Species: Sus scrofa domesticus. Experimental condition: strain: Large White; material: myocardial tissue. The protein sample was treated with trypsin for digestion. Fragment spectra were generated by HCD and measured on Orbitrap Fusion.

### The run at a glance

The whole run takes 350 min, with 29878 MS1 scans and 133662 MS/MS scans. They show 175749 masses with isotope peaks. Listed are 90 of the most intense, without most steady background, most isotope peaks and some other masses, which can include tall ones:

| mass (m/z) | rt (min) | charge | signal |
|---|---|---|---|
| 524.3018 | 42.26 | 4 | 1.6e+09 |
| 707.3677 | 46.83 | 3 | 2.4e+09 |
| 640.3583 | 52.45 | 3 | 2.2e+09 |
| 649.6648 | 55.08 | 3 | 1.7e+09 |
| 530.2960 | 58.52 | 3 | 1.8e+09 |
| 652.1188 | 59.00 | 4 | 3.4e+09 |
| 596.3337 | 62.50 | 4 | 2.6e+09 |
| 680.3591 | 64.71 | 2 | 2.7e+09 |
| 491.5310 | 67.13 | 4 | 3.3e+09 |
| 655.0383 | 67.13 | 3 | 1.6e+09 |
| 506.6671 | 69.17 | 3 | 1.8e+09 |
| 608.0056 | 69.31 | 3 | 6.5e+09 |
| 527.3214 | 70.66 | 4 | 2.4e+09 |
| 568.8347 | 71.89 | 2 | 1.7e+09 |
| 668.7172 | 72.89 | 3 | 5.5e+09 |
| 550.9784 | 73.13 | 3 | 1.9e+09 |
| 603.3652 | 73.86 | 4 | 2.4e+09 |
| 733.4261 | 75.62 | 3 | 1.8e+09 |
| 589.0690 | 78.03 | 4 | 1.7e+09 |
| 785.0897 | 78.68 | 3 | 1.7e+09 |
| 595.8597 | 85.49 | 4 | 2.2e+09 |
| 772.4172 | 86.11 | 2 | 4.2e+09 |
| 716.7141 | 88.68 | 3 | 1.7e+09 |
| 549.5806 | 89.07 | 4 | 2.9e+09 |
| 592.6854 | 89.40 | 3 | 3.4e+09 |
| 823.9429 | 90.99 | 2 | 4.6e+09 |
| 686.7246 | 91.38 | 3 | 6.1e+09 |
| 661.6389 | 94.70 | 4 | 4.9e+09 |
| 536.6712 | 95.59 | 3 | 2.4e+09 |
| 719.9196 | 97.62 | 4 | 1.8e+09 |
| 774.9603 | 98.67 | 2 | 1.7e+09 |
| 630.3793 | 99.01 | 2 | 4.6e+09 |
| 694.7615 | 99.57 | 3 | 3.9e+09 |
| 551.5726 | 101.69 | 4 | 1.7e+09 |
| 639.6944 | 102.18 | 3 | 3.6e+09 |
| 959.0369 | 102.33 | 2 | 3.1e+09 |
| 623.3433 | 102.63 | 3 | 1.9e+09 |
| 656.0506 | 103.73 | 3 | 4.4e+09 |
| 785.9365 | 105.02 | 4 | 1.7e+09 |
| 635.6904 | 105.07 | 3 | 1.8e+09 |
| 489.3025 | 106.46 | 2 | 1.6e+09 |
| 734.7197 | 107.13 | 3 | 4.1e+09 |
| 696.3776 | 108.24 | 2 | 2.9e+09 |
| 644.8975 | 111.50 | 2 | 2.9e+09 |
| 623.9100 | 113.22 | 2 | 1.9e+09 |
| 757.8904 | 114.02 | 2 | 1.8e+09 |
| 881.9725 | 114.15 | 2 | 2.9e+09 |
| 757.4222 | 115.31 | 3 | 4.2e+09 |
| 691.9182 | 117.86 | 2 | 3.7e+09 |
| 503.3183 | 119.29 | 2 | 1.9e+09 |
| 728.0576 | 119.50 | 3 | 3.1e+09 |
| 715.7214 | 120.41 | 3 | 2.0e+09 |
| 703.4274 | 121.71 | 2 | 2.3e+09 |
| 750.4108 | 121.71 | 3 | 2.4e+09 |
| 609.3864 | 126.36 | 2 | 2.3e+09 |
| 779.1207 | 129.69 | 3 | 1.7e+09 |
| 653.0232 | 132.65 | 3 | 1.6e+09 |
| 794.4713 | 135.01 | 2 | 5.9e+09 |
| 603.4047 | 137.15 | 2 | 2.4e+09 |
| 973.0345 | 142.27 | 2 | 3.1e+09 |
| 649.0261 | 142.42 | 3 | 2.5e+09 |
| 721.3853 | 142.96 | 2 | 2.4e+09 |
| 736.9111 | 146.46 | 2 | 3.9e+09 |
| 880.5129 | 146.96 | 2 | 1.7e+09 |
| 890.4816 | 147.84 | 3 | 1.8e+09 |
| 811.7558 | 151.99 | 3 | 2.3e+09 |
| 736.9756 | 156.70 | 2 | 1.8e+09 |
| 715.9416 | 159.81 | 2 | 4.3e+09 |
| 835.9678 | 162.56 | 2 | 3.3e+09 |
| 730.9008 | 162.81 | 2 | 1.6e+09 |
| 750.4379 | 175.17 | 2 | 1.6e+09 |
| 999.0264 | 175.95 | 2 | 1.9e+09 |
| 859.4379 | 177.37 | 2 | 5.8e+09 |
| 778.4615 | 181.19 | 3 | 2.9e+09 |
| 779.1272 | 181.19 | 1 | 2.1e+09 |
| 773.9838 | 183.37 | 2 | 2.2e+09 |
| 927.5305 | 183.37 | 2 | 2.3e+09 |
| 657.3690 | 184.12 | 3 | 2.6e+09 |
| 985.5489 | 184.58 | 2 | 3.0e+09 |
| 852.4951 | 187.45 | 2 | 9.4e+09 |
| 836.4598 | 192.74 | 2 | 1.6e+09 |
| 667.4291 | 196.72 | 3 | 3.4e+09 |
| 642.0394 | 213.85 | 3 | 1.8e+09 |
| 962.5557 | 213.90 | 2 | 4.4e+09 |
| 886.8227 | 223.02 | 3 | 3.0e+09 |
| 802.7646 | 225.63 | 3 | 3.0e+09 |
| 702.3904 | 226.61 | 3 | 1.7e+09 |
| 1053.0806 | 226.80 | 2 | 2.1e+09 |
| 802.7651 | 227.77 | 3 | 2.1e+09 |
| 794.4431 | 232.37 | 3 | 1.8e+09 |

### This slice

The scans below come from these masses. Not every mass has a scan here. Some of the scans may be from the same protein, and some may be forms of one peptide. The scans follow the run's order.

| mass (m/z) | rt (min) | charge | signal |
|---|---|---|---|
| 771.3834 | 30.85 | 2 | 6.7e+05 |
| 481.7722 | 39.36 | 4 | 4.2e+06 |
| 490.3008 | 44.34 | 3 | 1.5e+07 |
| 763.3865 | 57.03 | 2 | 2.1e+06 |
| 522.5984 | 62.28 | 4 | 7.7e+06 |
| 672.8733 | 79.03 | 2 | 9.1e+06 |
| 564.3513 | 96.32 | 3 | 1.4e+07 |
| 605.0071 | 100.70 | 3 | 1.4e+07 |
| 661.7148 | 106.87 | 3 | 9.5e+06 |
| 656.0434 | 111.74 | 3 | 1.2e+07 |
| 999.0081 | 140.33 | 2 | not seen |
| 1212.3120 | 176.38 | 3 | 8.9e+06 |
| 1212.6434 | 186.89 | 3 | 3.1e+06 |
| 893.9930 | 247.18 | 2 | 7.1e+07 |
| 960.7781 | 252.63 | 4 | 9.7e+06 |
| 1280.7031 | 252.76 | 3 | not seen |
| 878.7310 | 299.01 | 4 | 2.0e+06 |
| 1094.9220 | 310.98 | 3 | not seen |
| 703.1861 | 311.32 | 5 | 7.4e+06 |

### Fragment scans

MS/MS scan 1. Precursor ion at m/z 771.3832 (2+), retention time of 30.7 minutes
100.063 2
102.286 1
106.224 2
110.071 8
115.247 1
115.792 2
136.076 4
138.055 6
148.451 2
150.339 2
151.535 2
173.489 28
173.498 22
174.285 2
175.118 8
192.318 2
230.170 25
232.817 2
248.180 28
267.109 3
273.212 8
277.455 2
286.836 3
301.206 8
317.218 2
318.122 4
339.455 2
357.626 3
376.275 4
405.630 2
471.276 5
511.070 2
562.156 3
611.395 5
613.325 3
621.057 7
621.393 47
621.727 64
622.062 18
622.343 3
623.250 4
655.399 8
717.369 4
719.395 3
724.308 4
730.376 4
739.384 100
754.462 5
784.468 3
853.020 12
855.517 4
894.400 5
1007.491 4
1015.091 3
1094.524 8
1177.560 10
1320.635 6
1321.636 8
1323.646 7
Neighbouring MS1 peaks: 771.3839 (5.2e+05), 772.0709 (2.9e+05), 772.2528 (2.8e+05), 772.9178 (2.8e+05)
Peptide: (tmt)-AM(ox)SIAVTGSGSC(cam)R
Assignment confidence: good, 90%
Matched peaks: 739.384: prec-CH4SO^2; 230.170: intact tag; 1177.560: y12-CH4SO; 1094.524: y11; 301.206: b1; 655.399: b5-CH4SO; 273.212: a1; 175.118: y1; 471.276: b3-CH4SO; 894.400: y9; 754.462: b6-CH4SO; 318.122: y2-NH3; 623.250: y6; 1007.491: y10; 724.308: y7; 855.517: b7-CH4SO; 719.395: b5

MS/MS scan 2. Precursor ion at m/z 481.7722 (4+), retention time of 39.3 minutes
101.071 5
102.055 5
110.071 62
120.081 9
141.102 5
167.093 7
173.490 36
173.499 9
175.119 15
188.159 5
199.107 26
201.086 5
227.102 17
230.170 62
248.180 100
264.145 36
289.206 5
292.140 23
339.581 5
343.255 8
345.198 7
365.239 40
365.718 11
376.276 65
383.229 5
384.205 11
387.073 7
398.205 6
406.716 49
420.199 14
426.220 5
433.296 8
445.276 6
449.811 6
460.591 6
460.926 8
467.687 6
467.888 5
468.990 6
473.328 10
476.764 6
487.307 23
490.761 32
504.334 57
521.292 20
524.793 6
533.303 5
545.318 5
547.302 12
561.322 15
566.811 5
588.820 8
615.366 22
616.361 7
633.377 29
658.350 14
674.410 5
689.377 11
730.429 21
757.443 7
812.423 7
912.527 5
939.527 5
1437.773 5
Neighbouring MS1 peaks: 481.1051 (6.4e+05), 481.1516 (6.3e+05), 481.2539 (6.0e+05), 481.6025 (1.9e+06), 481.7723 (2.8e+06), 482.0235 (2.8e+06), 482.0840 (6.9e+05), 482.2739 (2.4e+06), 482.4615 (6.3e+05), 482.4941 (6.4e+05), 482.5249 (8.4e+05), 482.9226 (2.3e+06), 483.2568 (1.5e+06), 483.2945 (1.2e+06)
Peptide: (tmt)-PH(cam)QYPALTPEQK(tmt)
Assignment confidence: fair, 70%
Other contenders: other (speculative, 30%)
Matched peaks: 376.276: y1; 110.071: immonium H; 230.170: intact tag; 504.334: y2; 406.716: b4^2; 490.761: b6^2; 633.377: y3; 487.307: y2-NH3; 615.366: y3-H2O; 730.429: y4; 547.302: b7^2; 365.718: y4^2; 588.820: b8-H2O^2; 812.423: b4; 398.205: b4-NH3^2; 101.071: immonium Q; 102.055: immonium E; 383.229: internal-PALT

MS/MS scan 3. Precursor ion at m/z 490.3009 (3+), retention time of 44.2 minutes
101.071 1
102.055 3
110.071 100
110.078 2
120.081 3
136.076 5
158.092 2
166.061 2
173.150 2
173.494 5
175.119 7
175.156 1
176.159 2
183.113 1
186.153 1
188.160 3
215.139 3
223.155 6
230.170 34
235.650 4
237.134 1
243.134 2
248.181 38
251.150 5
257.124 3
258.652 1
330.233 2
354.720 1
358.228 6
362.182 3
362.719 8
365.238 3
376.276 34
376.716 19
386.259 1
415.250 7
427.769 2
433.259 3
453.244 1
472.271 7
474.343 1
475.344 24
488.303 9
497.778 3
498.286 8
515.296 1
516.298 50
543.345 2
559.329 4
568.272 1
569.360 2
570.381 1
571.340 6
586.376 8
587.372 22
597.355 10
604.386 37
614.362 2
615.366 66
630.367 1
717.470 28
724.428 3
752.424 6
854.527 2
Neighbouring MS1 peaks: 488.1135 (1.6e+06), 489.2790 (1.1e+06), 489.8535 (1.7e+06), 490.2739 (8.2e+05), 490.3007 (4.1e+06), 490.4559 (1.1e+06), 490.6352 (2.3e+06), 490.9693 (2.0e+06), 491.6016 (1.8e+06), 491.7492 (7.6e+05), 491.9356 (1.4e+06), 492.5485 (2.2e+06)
Peptide: (tmt)-QGTVHLEVK(tmt)
Assignment confidence: firm, 99%
Matched peaks: 110.071: immonium H; 615.366: b4; 516.298: b3; 604.386: y3; 230.170: intact tag; 376.276: y1; 717.470: y4; 475.344: y2; 587.372: a4; 376.716: b5^2; 597.355: b4-H2O; 488.303: a3; 498.286: b3-H2O; 586.376: y3-H2O; 415.250: b2; 358.228: b1; 223.155: internal-HL-CO; 752.424: b5; 251.150: internal-HL; 724.428: a5; 433.259: b6^2; 215.139: internal-LE-CO; 102.055: immonium E; 497.778: b7^2; 243.134: internal-LE; 427.769: y5^2; 854.527: y5; 330.233: a1; 237.134: internal-VH; 101.071: immonium Q

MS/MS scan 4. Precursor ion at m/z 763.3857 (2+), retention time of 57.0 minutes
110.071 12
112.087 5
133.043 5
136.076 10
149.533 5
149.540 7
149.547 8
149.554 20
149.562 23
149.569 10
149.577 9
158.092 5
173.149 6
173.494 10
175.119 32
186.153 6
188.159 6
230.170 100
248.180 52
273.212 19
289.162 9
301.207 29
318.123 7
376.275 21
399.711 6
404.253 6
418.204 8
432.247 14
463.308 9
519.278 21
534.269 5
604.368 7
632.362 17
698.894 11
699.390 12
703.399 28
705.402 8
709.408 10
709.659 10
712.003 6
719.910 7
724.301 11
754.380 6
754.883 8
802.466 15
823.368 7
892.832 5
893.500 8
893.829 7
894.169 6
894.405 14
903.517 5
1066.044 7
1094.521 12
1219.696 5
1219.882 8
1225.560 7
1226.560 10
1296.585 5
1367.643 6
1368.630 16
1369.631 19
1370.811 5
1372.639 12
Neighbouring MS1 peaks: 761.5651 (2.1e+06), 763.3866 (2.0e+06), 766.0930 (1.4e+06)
Relative to scan 1, this peptide measures about 15.99 Da lighter. The peaks in common include scan 1's b1, y1, y7, y9 and y11. Moved by the same mass: that scan's b5 to 703.399.
Peptide: (tmt)-AMSIAVTGSGSC(cam)R
Assignment confidence: firm, 99%
Matched peaks: 230.170: intact tag; 175.119: y1; 301.207: b1; 703.399: b5; 519.278: b3; 273.212: a1; 632.362: b4; 802.466: b6; 432.247: b2; 894.405: y9; 1094.521: y11; 724.301: y7; 1226.560: y12+i; 754.883: prec-H2O^2+i; 1225.560: y12; 823.368: y8; 604.368: a4; 318.123: y2-NH3; 754.380: prec-H2O^2; 404.253: a2; 158.092: y1-NH3; 112.087: immonium R-NH3; 903.517: b7; 133.043: immonium C(cam)

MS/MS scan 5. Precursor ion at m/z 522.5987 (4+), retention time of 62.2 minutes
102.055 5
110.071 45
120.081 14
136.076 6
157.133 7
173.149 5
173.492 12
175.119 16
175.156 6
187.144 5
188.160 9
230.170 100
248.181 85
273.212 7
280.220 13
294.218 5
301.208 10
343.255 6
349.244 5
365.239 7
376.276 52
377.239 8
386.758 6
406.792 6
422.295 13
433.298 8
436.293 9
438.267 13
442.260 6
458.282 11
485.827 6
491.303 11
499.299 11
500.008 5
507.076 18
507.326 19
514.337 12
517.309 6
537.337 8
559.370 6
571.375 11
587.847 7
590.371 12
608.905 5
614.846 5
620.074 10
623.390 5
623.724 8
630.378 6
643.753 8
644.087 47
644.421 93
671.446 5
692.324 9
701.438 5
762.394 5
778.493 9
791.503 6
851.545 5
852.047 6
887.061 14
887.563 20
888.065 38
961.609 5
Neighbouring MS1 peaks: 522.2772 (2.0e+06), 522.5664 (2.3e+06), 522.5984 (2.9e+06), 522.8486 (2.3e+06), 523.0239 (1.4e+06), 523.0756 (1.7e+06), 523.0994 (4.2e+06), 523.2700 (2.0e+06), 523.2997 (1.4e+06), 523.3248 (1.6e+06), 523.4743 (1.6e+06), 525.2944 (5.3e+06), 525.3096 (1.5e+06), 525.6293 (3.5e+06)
Peptide: (tmt)-AK(tmt)GGVVGIK(tmt)VDK(tmt)
Assignment confidence: firm, 99%
Matched peaks: 230.170: intact tag; 376.276: y1; 514.337: b7^2; 590.371: y3; 571.375: b11^3; 491.303: y2; 301.208: b1; 436.293: b5^2; 273.212: a1; 485.827: b6^2; 386.758: b4^2; 559.370: y6^2; 349.244: b3-H2O^2; 608.905: y7^2; 500.008: b9^3

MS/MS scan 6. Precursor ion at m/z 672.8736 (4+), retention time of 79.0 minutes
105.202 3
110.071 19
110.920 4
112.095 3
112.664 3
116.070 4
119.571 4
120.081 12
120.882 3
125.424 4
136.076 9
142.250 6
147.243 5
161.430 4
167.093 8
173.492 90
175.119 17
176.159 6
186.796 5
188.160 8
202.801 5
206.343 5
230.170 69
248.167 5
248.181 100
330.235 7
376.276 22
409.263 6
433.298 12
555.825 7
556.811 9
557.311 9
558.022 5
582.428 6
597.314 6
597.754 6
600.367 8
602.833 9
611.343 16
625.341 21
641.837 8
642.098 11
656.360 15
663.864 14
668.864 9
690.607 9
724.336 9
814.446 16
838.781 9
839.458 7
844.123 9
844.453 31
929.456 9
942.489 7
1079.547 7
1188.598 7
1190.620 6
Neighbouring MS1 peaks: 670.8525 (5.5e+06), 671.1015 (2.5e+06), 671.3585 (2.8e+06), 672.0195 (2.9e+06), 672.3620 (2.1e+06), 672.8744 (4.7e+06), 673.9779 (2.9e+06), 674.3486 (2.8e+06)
Peptide: no reliable match

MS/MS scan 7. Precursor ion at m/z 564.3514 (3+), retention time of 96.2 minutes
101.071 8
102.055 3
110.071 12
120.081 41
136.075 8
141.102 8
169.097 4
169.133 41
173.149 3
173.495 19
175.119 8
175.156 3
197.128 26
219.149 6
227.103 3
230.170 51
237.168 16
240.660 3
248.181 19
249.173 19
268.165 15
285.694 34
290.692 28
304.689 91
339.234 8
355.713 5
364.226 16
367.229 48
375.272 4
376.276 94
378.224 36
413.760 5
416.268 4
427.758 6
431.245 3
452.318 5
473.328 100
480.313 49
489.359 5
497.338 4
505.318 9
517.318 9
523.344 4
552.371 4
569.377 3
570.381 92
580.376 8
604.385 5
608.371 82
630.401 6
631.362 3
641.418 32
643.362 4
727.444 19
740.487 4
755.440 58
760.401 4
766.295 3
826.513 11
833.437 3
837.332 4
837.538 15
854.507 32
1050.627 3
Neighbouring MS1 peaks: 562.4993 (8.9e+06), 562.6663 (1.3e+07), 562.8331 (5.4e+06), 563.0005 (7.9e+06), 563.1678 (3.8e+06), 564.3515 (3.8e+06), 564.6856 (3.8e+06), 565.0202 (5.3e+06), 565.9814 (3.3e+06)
Peptide: (tmt)-HLQFVPVAPPK(tmt)
Assignment confidence: firm, 99%
Matched peaks: 473.328: y2; 376.276: y1; 570.381: y3; 304.689: b3^2; 608.371: b3; 755.440: b4; 230.170: intact tag; 480.313: b2; 367.229: b1; 169.133: internal-VP-CO; 120.081: immonium F; 378.224: b4^2; 285.694: y3^2; 641.418: y4; 854.507: b5; 197.128: internal-VP; 727.444: a4; 237.168: y2^2; 268.165: internal-PVA; 837.538: y6; 110.071: immonium H; 826.513: a5; 339.234: a1; 141.102: internal-AP-CO; 101.071: immonium Q; 580.376: a3; 427.758: b5^2; 452.318: a2; 552.371: y3-H2O; 740.487: y5; 169.097: internal-AP; 240.660: b2^2; 1050.627: b7

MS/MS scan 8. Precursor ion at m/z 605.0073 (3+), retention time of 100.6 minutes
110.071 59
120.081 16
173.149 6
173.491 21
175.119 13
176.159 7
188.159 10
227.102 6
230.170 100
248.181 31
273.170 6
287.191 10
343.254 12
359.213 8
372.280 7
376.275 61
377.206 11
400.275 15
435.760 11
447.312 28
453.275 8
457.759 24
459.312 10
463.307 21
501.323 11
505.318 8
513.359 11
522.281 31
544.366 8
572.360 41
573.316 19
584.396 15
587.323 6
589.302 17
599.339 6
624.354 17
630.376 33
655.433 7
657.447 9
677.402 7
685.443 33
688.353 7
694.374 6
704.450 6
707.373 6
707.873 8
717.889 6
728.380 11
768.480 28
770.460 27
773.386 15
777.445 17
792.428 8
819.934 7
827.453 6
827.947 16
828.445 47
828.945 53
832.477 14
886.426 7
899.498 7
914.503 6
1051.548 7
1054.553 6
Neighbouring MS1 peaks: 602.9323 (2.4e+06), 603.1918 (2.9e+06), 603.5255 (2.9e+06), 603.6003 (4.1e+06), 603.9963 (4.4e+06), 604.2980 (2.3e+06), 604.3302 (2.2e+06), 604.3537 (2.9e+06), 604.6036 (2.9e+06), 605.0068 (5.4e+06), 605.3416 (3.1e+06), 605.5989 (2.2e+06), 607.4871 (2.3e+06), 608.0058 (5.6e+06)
Peptide: no confident match

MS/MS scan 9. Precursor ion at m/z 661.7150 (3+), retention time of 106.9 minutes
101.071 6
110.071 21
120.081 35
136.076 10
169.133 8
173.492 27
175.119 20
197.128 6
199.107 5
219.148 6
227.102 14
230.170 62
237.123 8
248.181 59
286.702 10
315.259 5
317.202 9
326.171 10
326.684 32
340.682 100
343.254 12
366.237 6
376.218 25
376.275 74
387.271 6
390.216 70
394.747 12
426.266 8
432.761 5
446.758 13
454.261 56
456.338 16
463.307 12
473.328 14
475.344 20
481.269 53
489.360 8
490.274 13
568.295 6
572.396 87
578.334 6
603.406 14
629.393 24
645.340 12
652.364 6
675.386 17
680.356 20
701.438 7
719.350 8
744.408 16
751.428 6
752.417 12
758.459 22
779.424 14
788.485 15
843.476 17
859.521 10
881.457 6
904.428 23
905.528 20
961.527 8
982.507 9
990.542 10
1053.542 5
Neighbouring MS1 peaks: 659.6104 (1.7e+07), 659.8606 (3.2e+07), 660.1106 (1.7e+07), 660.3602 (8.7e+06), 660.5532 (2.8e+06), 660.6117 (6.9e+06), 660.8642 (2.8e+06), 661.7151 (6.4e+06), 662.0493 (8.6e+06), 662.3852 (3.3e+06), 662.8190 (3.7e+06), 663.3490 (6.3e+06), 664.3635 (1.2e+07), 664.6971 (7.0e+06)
Peptide: (tmt)-SHPEVISVFGEPVK(tmt)
Assignment confidence: firm, 99%
Matched peaks: 340.682: b4^2; 572.396: y3; 376.275: y1; 390.216: b5^2; 230.170: intact tag; 454.261: b2; 481.269: b7-H2O^2; 120.081: immonium F; 758.459: y5; 110.071: immonium H; 475.344: y2; 905.528: y6; 680.356: b4; 227.102: internal-PE; 779.424: b5; 490.274: b7^2; 446.758: b6^2; 286.702: y3^2; 326.171: internal-PEV; 317.202: b1; 169.133: internal-PV-CO; 426.266: a2; 961.527: b7-H2O; 701.438: y4; 652.364: a4; 751.428: a5; 197.128: internal-PV; 199.107: internal-PE-CO
Probably mixed in: (tmt)-LLFQGAAATEAIQQHR [z=3] - 175.119: y1; 456.338: b2; 568.295: y4; 603.406: b3; 752.417: y6; 788.485: b5; 859.521: b6; 881.457: y7; 982.507: y8; 1053.542: y9

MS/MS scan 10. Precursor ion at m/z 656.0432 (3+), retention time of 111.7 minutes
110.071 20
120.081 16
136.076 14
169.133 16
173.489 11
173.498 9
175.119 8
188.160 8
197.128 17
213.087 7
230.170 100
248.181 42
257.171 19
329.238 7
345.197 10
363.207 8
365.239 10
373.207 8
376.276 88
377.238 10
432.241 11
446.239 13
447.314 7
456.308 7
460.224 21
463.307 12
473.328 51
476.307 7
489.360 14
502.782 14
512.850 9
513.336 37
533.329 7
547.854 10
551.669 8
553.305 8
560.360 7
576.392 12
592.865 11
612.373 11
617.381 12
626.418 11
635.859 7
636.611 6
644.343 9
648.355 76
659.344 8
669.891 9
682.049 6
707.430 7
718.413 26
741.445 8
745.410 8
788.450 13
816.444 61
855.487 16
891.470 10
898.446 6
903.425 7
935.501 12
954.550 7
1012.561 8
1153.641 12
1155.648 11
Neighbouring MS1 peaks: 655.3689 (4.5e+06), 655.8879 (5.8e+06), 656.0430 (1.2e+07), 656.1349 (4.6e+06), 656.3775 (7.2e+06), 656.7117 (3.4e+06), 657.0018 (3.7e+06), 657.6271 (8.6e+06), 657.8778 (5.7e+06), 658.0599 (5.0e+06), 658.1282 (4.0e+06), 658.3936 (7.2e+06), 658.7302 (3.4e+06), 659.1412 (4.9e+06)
Peptide: (tmt)-FVGDPAPVVNDIHK(tmt)
Assignment confidence: firm, 99%
Matched peaks: 230.170: intact tag; 376.276: y1; 648.355: b4; 816.444: b6; 513.336: y2; 110.071: immonium H; 257.171: y2^2; 120.081: immonium F; 855.487: y5; 788.450: a6; 626.418: y3; 377.238: b1; 745.410: b5; 1012.561: b8; 741.445: y4; 476.307: b2; 954.550: y6; 533.329: b3

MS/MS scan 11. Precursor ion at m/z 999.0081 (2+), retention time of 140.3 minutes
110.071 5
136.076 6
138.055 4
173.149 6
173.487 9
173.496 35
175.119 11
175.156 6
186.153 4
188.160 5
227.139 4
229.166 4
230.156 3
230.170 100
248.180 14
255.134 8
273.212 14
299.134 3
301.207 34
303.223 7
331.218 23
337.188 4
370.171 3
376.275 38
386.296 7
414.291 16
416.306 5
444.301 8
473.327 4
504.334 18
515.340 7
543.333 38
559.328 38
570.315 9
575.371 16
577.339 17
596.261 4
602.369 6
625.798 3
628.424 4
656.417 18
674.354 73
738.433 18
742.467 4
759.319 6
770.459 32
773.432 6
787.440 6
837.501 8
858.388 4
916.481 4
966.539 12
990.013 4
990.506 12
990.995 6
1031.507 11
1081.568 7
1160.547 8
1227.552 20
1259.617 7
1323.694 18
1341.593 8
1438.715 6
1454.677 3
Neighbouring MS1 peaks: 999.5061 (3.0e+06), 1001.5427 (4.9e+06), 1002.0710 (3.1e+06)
Peptide: (tmt)-AIELNPSNAVYFC(cam)NR
Assignment confidence: firm, 99%
Matched peaks: 230.170: intact tag; 543.333: b3; 301.207: b1; 770.459: b5; 1227.552: y10; 656.417: b4; 414.291: b2; 273.212: a1; 175.119: y1; 1341.593: y11; 515.340: a3; 386.296: a2; 759.319: y5; 136.076: immonium Y; 596.261: y4; 858.388: y6; 628.424: a4; 742.467: a5; 990.013: prec-H2O^2; 1454.677: y12; 299.134: internal-NPS; 370.171: internal-PSNA

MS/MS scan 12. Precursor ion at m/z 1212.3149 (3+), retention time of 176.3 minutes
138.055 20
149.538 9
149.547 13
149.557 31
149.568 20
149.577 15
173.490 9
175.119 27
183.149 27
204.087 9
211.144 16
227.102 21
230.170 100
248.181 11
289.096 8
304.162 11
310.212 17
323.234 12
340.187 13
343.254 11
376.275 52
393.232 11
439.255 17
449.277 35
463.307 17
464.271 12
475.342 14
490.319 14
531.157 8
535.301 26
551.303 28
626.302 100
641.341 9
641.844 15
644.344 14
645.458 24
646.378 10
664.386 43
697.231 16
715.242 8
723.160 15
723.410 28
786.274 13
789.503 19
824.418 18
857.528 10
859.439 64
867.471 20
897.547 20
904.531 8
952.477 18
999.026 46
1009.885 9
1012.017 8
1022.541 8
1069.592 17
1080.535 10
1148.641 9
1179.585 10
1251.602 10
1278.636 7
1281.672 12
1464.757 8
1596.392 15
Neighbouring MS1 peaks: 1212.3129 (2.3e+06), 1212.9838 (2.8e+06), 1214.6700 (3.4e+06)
Peptide: (tmt)-YASIC(cam)QQNGIVPIVEPEILPDGDHDLK(tmt)R
Assignment confidence: firm, 99%
Matched peaks: 230.170: intact tag; 664.386: b4; 449.277: y5^2; 551.303: b3; 175.119: y1; 535.301: y7^2; 645.458: y3; 867.471: y13^2; 897.547: y5; 952.477: b6; 824.418: b5; 439.255: internal-PIVE; 310.212: internal-IVP; 1069.592: y7; 340.187: internal-PEI; 464.271: b2; 323.234: y3^2; 1281.672: y9; 393.232: b1; 1251.602: b9; 1080.535: b7; 646.378: b4-H2O; 641.341: y9^2

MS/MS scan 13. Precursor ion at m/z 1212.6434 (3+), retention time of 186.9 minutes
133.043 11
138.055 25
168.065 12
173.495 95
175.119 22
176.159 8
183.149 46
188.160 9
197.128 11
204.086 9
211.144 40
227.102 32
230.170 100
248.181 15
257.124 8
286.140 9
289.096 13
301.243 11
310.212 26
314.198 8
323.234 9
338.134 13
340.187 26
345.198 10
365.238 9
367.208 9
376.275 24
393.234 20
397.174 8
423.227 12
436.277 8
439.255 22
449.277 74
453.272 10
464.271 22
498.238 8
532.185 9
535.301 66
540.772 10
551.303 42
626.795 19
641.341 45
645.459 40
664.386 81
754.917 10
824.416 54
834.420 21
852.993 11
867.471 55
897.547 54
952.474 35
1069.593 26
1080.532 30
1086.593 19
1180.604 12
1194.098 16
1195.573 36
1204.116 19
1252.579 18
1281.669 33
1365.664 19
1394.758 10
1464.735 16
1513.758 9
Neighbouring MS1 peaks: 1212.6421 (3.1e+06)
Against scan 12, the neutral mass is about 0.99 Da heavier. Shared peaks include that scan's y3^2, y5, y5^2, y7, y7^2, y9, y9^2 and y13^2. Shifted by that mass: scan 12's b9 to 1252.579.
Peptide: (tmt)-YASIC(cam)QQN(deam)GIVPIVEPEILPDGDHDLK(tmt)R
Assignment confidence: firm, 98%
Matched peaks: 230.170: intact tag; 664.386: b4; 449.277: y5^2; 535.301: y7^2; 867.471: y13^2; 824.416: b5; 897.547: y5; 183.149: internal-PI-CO; 641.341: y9^2; 551.303: b3; 211.144: internal-PI; 645.459: y3; 952.474: b6; 1281.669: y9; 227.102: internal-EP; 1080.532: b7; 310.212: internal-IVP; 340.187: internal-PEI; 1069.593: y7; 464.271: b2; 439.255: internal-PIVE; 175.119: y1; 393.234: b1; 1365.664: b10; 1086.593: y17^2; 1252.579: b9; 1464.735: b11; 289.096: internal-C(cam)Q; 133.043: immonium C(cam); 197.128: internal-VP; 1394.758: y10; 453.272: internal-PEIL; 286.140: internal-N(deam)GI; 323.234: y3^2; 365.238: a1; 532.185: internal-C(cam)QQN(deam); 257.124: internal-QQ; 436.277: a2

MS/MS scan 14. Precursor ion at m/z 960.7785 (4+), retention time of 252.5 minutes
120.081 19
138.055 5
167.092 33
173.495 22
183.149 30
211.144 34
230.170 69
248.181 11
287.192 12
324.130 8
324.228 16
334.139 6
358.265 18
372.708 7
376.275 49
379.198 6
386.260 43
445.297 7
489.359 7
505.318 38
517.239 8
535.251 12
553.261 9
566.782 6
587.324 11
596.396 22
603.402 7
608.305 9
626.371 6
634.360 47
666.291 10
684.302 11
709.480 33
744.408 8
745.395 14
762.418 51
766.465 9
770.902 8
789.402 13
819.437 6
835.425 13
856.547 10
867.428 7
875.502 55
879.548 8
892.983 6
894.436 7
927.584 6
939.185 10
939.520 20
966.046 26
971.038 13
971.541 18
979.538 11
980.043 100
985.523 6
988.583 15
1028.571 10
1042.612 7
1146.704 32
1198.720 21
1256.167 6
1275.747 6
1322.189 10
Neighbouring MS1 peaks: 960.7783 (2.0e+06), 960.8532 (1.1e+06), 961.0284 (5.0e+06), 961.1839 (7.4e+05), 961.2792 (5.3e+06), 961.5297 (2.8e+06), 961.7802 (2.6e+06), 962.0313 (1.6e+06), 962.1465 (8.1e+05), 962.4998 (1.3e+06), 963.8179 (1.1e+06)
Peptide: (tmt)-GVPIIFADELDDSK(tmt)PPPSSSMPLILQEEK(tmt)
Assignment confidence: firm, 99%
Matched peaks: 980.043: b14^2; 230.170: intact tag; 875.502: y5; 762.418: y4; 376.275: y1; 634.360: y3; 386.260: b2; 505.318: y2; 211.144: internal-PI; 709.480: b5; 183.149: internal-PI-CO; 596.396: b4; 1198.720: y8; 120.081: immonium F; 358.265: a2; 971.541: b14-H2O^2+i; 324.228: internal-PII; 988.583: y6; 745.395: y4-NH3; 971.038: b14-H2O^2; 287.192: b1; 1028.571: b15^2; 856.547: b6; 553.261: internal-PPPSSS; 744.408: y4-H2O; 1042.612: b8; 372.708: y4-H2O^2; 445.297: internal-SK(tmt); 1256.167: b20^2; 334.139: internal-FAD; 379.198: internal-PPPS; 927.584: b7; 892.983: y14^2

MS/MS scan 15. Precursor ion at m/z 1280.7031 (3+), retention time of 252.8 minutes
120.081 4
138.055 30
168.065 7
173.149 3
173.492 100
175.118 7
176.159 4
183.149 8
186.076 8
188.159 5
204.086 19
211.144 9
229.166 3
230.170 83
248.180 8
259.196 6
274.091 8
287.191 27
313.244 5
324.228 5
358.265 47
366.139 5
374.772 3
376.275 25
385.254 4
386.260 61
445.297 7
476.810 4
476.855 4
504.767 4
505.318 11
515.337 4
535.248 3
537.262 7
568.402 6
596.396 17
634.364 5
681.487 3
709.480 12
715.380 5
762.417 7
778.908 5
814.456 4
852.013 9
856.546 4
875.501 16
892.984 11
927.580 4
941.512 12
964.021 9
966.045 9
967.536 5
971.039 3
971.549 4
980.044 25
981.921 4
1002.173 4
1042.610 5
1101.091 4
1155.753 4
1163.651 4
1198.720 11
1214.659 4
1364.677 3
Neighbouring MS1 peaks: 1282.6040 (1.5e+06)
The same neutral mass as scan 14, at another charge and at about the same time. Recurring here: scan 14's b14^2, y1, y2, y3, y4, y5, y8 and y14^2.
Peptide: (tmt)-GVPIIFADELDDSK(tmt)PPPSSSMPLILQEEK(tmt)
Assignment confidence: firm, 99%
Matched peaks: 230.170: intact tag; 386.260: b2; 358.265: a2; 287.191: b1; 980.044: b14^2; 376.275: y1; 596.396: b4; 875.501: y5; 709.480: b5; 941.512: y15^2; 892.984: y14^2; 505.318: y2; 1198.720: y8; 211.144: internal-PI; 183.149: internal-PI-CO; 762.417: y4; 445.297: internal-SK(tmt); 568.402: a4; 259.196: a1; 324.228: internal-PII; 634.364: y3; 1042.610: b8; 120.081: immonium F; 971.549: b14-H2O^2+i; 1163.651: y17^2; 856.546: b6; 927.580: b7; 681.487: a5; 971.039: b14-H2O^2

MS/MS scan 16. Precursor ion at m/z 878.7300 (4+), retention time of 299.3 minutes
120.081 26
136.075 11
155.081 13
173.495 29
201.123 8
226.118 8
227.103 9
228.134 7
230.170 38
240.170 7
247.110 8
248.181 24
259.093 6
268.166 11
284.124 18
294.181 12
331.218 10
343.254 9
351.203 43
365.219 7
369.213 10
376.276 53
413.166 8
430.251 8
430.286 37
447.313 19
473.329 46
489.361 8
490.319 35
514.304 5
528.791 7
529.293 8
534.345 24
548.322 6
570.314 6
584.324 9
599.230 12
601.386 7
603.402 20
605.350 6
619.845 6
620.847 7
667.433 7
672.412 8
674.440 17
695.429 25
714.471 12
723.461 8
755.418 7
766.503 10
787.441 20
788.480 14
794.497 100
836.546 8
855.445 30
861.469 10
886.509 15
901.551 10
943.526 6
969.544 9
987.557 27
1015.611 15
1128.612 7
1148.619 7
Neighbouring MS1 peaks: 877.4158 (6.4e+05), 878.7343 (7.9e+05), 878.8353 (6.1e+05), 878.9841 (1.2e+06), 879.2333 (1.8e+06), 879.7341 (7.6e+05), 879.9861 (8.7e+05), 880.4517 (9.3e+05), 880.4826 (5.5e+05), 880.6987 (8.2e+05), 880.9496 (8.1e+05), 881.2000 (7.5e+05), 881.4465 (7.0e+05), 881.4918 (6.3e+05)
Peptide: (tmt)-TVPPAVPGITFLSGGQSEEEASINLNAINK(tmt)
Assignment confidence: good, 90%
Matched peaks: 794.497: b6; 376.276: y1; 230.170: intact tag; 430.286: b2; 490.319: y2; 120.081: immonium F; 695.429: b5; 603.402: y3; 674.440: y4; 1015.611: y7; 788.480: y5; 294.181: internal-VPP; 268.166: internal-PAV; 766.503: a6; 369.213: internal-PGIT; 331.218: b1; 667.433: a5; 365.219: internal-VPPA

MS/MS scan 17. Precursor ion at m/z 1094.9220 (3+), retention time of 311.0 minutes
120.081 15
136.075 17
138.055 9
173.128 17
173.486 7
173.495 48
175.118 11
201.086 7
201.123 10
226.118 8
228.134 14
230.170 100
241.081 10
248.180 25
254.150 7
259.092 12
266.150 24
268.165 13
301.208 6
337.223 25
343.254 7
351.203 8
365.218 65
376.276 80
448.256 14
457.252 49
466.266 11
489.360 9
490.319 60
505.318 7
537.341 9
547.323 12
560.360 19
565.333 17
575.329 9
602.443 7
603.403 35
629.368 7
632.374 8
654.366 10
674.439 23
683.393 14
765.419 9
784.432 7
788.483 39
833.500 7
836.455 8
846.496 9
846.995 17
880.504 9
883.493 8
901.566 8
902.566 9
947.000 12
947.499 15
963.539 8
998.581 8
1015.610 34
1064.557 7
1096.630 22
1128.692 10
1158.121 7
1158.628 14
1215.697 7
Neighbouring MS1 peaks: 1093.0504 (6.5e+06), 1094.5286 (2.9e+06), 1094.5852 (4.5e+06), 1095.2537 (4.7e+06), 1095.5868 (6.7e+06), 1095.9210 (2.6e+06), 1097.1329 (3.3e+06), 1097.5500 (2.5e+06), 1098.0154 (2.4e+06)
Compared with scan 16, this peptide measures about 229.15 Da lighter. The peaks in common include that scan's y1, y2, y3, y4, y5 and y7.
Peptide: TVPPAVPGITFLSGGQSEEEASINLNAINK(tmt)
Assignment confidence: good, 90%
Matched peaks: 230.170: intact tag; 376.276: y1; 365.218: internal-VPPA; 490.319: y2; 788.483: y5; 603.403: y3; 1015.610: y7; 266.150: internal-PPA; 674.439: y4; 565.333: b6; 173.128: a2; 120.081: immonium F; 448.256: b5-H2O; 268.165: internal-PAV; 547.323: b6-H2O; 466.266: b5; 201.123: b2; 1128.692: y8; 537.341: a6; 998.581: y7-NH3; 901.566: y6; 629.368: internal-PGITFL; 254.150: internal-VPG

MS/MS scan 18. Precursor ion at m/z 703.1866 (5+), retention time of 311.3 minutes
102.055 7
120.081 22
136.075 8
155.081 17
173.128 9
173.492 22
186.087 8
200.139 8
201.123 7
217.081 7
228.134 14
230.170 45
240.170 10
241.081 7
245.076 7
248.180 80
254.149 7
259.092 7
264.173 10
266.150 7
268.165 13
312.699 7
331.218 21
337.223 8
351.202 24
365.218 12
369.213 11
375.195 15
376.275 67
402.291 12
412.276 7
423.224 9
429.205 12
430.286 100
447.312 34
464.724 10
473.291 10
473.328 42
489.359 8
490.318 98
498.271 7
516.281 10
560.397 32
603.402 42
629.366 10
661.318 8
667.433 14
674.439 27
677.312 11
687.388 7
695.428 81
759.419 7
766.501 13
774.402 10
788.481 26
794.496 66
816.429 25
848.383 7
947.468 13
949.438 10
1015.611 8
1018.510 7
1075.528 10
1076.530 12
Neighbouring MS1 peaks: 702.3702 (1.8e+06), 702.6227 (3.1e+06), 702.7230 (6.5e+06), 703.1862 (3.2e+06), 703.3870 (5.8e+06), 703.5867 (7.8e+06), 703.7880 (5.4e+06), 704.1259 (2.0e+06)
Same neutral mass as scan 16, in a different charge state, but 12 min later. The peaks in common include that scan's b5, b6, y1, y2, y3, y4, y5 and y7.
Peptide: (tmt)-TVPPAVPGITFLSGGQSEEEASINLNAINK(tmt)
Assignment confidence: good, 90%
Matched peaks: 430.286: b2; 490.318: y2; 695.428: b5; 376.275: y1; 794.496: b6; 230.170: intact tag; 603.402: y3; 674.439: y4; 788.481: y5; 120.081: immonium F; 331.218: b1; 155.081: internal-PG; 667.433: a5; 228.134: internal-IN; 268.165: internal-PAV; 766.501: a6; 365.218: internal-VPPA; 402.291: a2; 369.213: internal-PGIT; 629.366: internal-PGITFL; 516.281: internal-PGITF; 473.291: y2-NH3; 173.128: internal-LS-CO; 1015.611: y7; 200.139: internal-IN-CO; 186.087: internal-GQ; 259.092: internal-EE; 217.081: internal-SE; 201.123: internal-LS; 241.081: internal-EE-H2O; 266.150: internal-PPA; 102.055: immonium E; 412.276: b2-H2O; 254.149: internal-VPG
Probably mixed in: (tmt)-NLTEEMAGLDEIIAK(tmt) [z=3] - 447.312: y2; 560.397: y3; 687.388: b4; 816.429: b5; 947.468: b6; 1018.510: b7; 1075.528: b8

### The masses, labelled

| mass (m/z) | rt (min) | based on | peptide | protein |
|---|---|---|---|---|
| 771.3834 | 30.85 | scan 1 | (tmt)-AM(ox)SIAVTGSGSC(cam)R | DAG1 |
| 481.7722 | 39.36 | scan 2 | (tmt)-PH(cam)QYPALTPEQK(tmt) (uncertain) | ALDOA, if the peptide is right |
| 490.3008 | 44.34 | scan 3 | (tmt)-QGTVHLEVK(tmt) | TIMM21 |
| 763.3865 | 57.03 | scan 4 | (tmt)-AMSIAVTGSGSC(cam)R | DAG1 |
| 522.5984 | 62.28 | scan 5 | (tmt)-AK(tmt)GGVVGIK(tmt)VDK(tmt) | ALDOA |
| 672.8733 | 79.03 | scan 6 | unknown | - |
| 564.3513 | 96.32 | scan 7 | (tmt)-HLQFVPVAPPK(tmt) | DAG1 |
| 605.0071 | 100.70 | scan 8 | unknown | - |
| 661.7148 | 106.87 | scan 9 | (tmt)-SHPEVISVFGEPVK(tmt) | TIMM21 |
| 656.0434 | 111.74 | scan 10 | (tmt)-FVGDPAPVVNDIHK(tmt) | DAG1 |
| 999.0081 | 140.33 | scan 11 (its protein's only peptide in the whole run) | (tmt)-AIELNPSNAVYFC(cam)NR | SGTA (rests on one peptide) |
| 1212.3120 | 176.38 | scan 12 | (tmt)-YASIC(cam)QQNGIVPIVEPEILPDGDHDLK(tmt)R | ALDOA |
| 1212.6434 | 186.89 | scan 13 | (tmt)-YASIC(cam)QQN(deam)GIVPIVEPEILPDGDHDLK(tmt)R | ALDOA |
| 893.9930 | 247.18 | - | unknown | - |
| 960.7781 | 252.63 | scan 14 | (tmt)-GVPIIFADELDDSK(tmt)PPPSSSMPLILQEEK(tmt) | DAG1 |
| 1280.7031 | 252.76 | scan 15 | (tmt)-GVPIIFADELDDSK(tmt)PPPSSSMPLILQEEK(tmt) | DAG1 |
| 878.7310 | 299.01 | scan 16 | (tmt)-TVPPAVPGITFLSGGQSEEEASINLNAINK(tmt) | ALDOA |
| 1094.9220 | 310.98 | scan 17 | TVPPAVPGITFLSGGQSEEEASINLNAINK(tmt) | ALDOA |
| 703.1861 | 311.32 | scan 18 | (tmt)-TVPPAVPGITFLSGGQSEEEASINLNAINK(tmt) | ALDOA |

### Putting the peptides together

- Scans 1, 4, 7, 10, 14 and 15: 4 peptides of Dystroglycan 1 (DAG1, Q29243). These scans cover residues 594-607, 684-707 and 777-805 of its 877 residues.
- Scans 3 and 9: 2 peptides of Mitochondrial import inner membrane translocase subunit Tim21 (TIMM21, A0A287BDA0). These scans cover residues 150-163 and 204-212 of its 243 residues.
- Scans 5, 12, 13, 16, 17 and 18: 3 peptides of Fructose-bisphosphate aldolase (ALDOA, A0A8D1HN75). These scans cover residues 272-283, 346-373 and 432-461 of its 536 residues. Scan 2 may belong here too.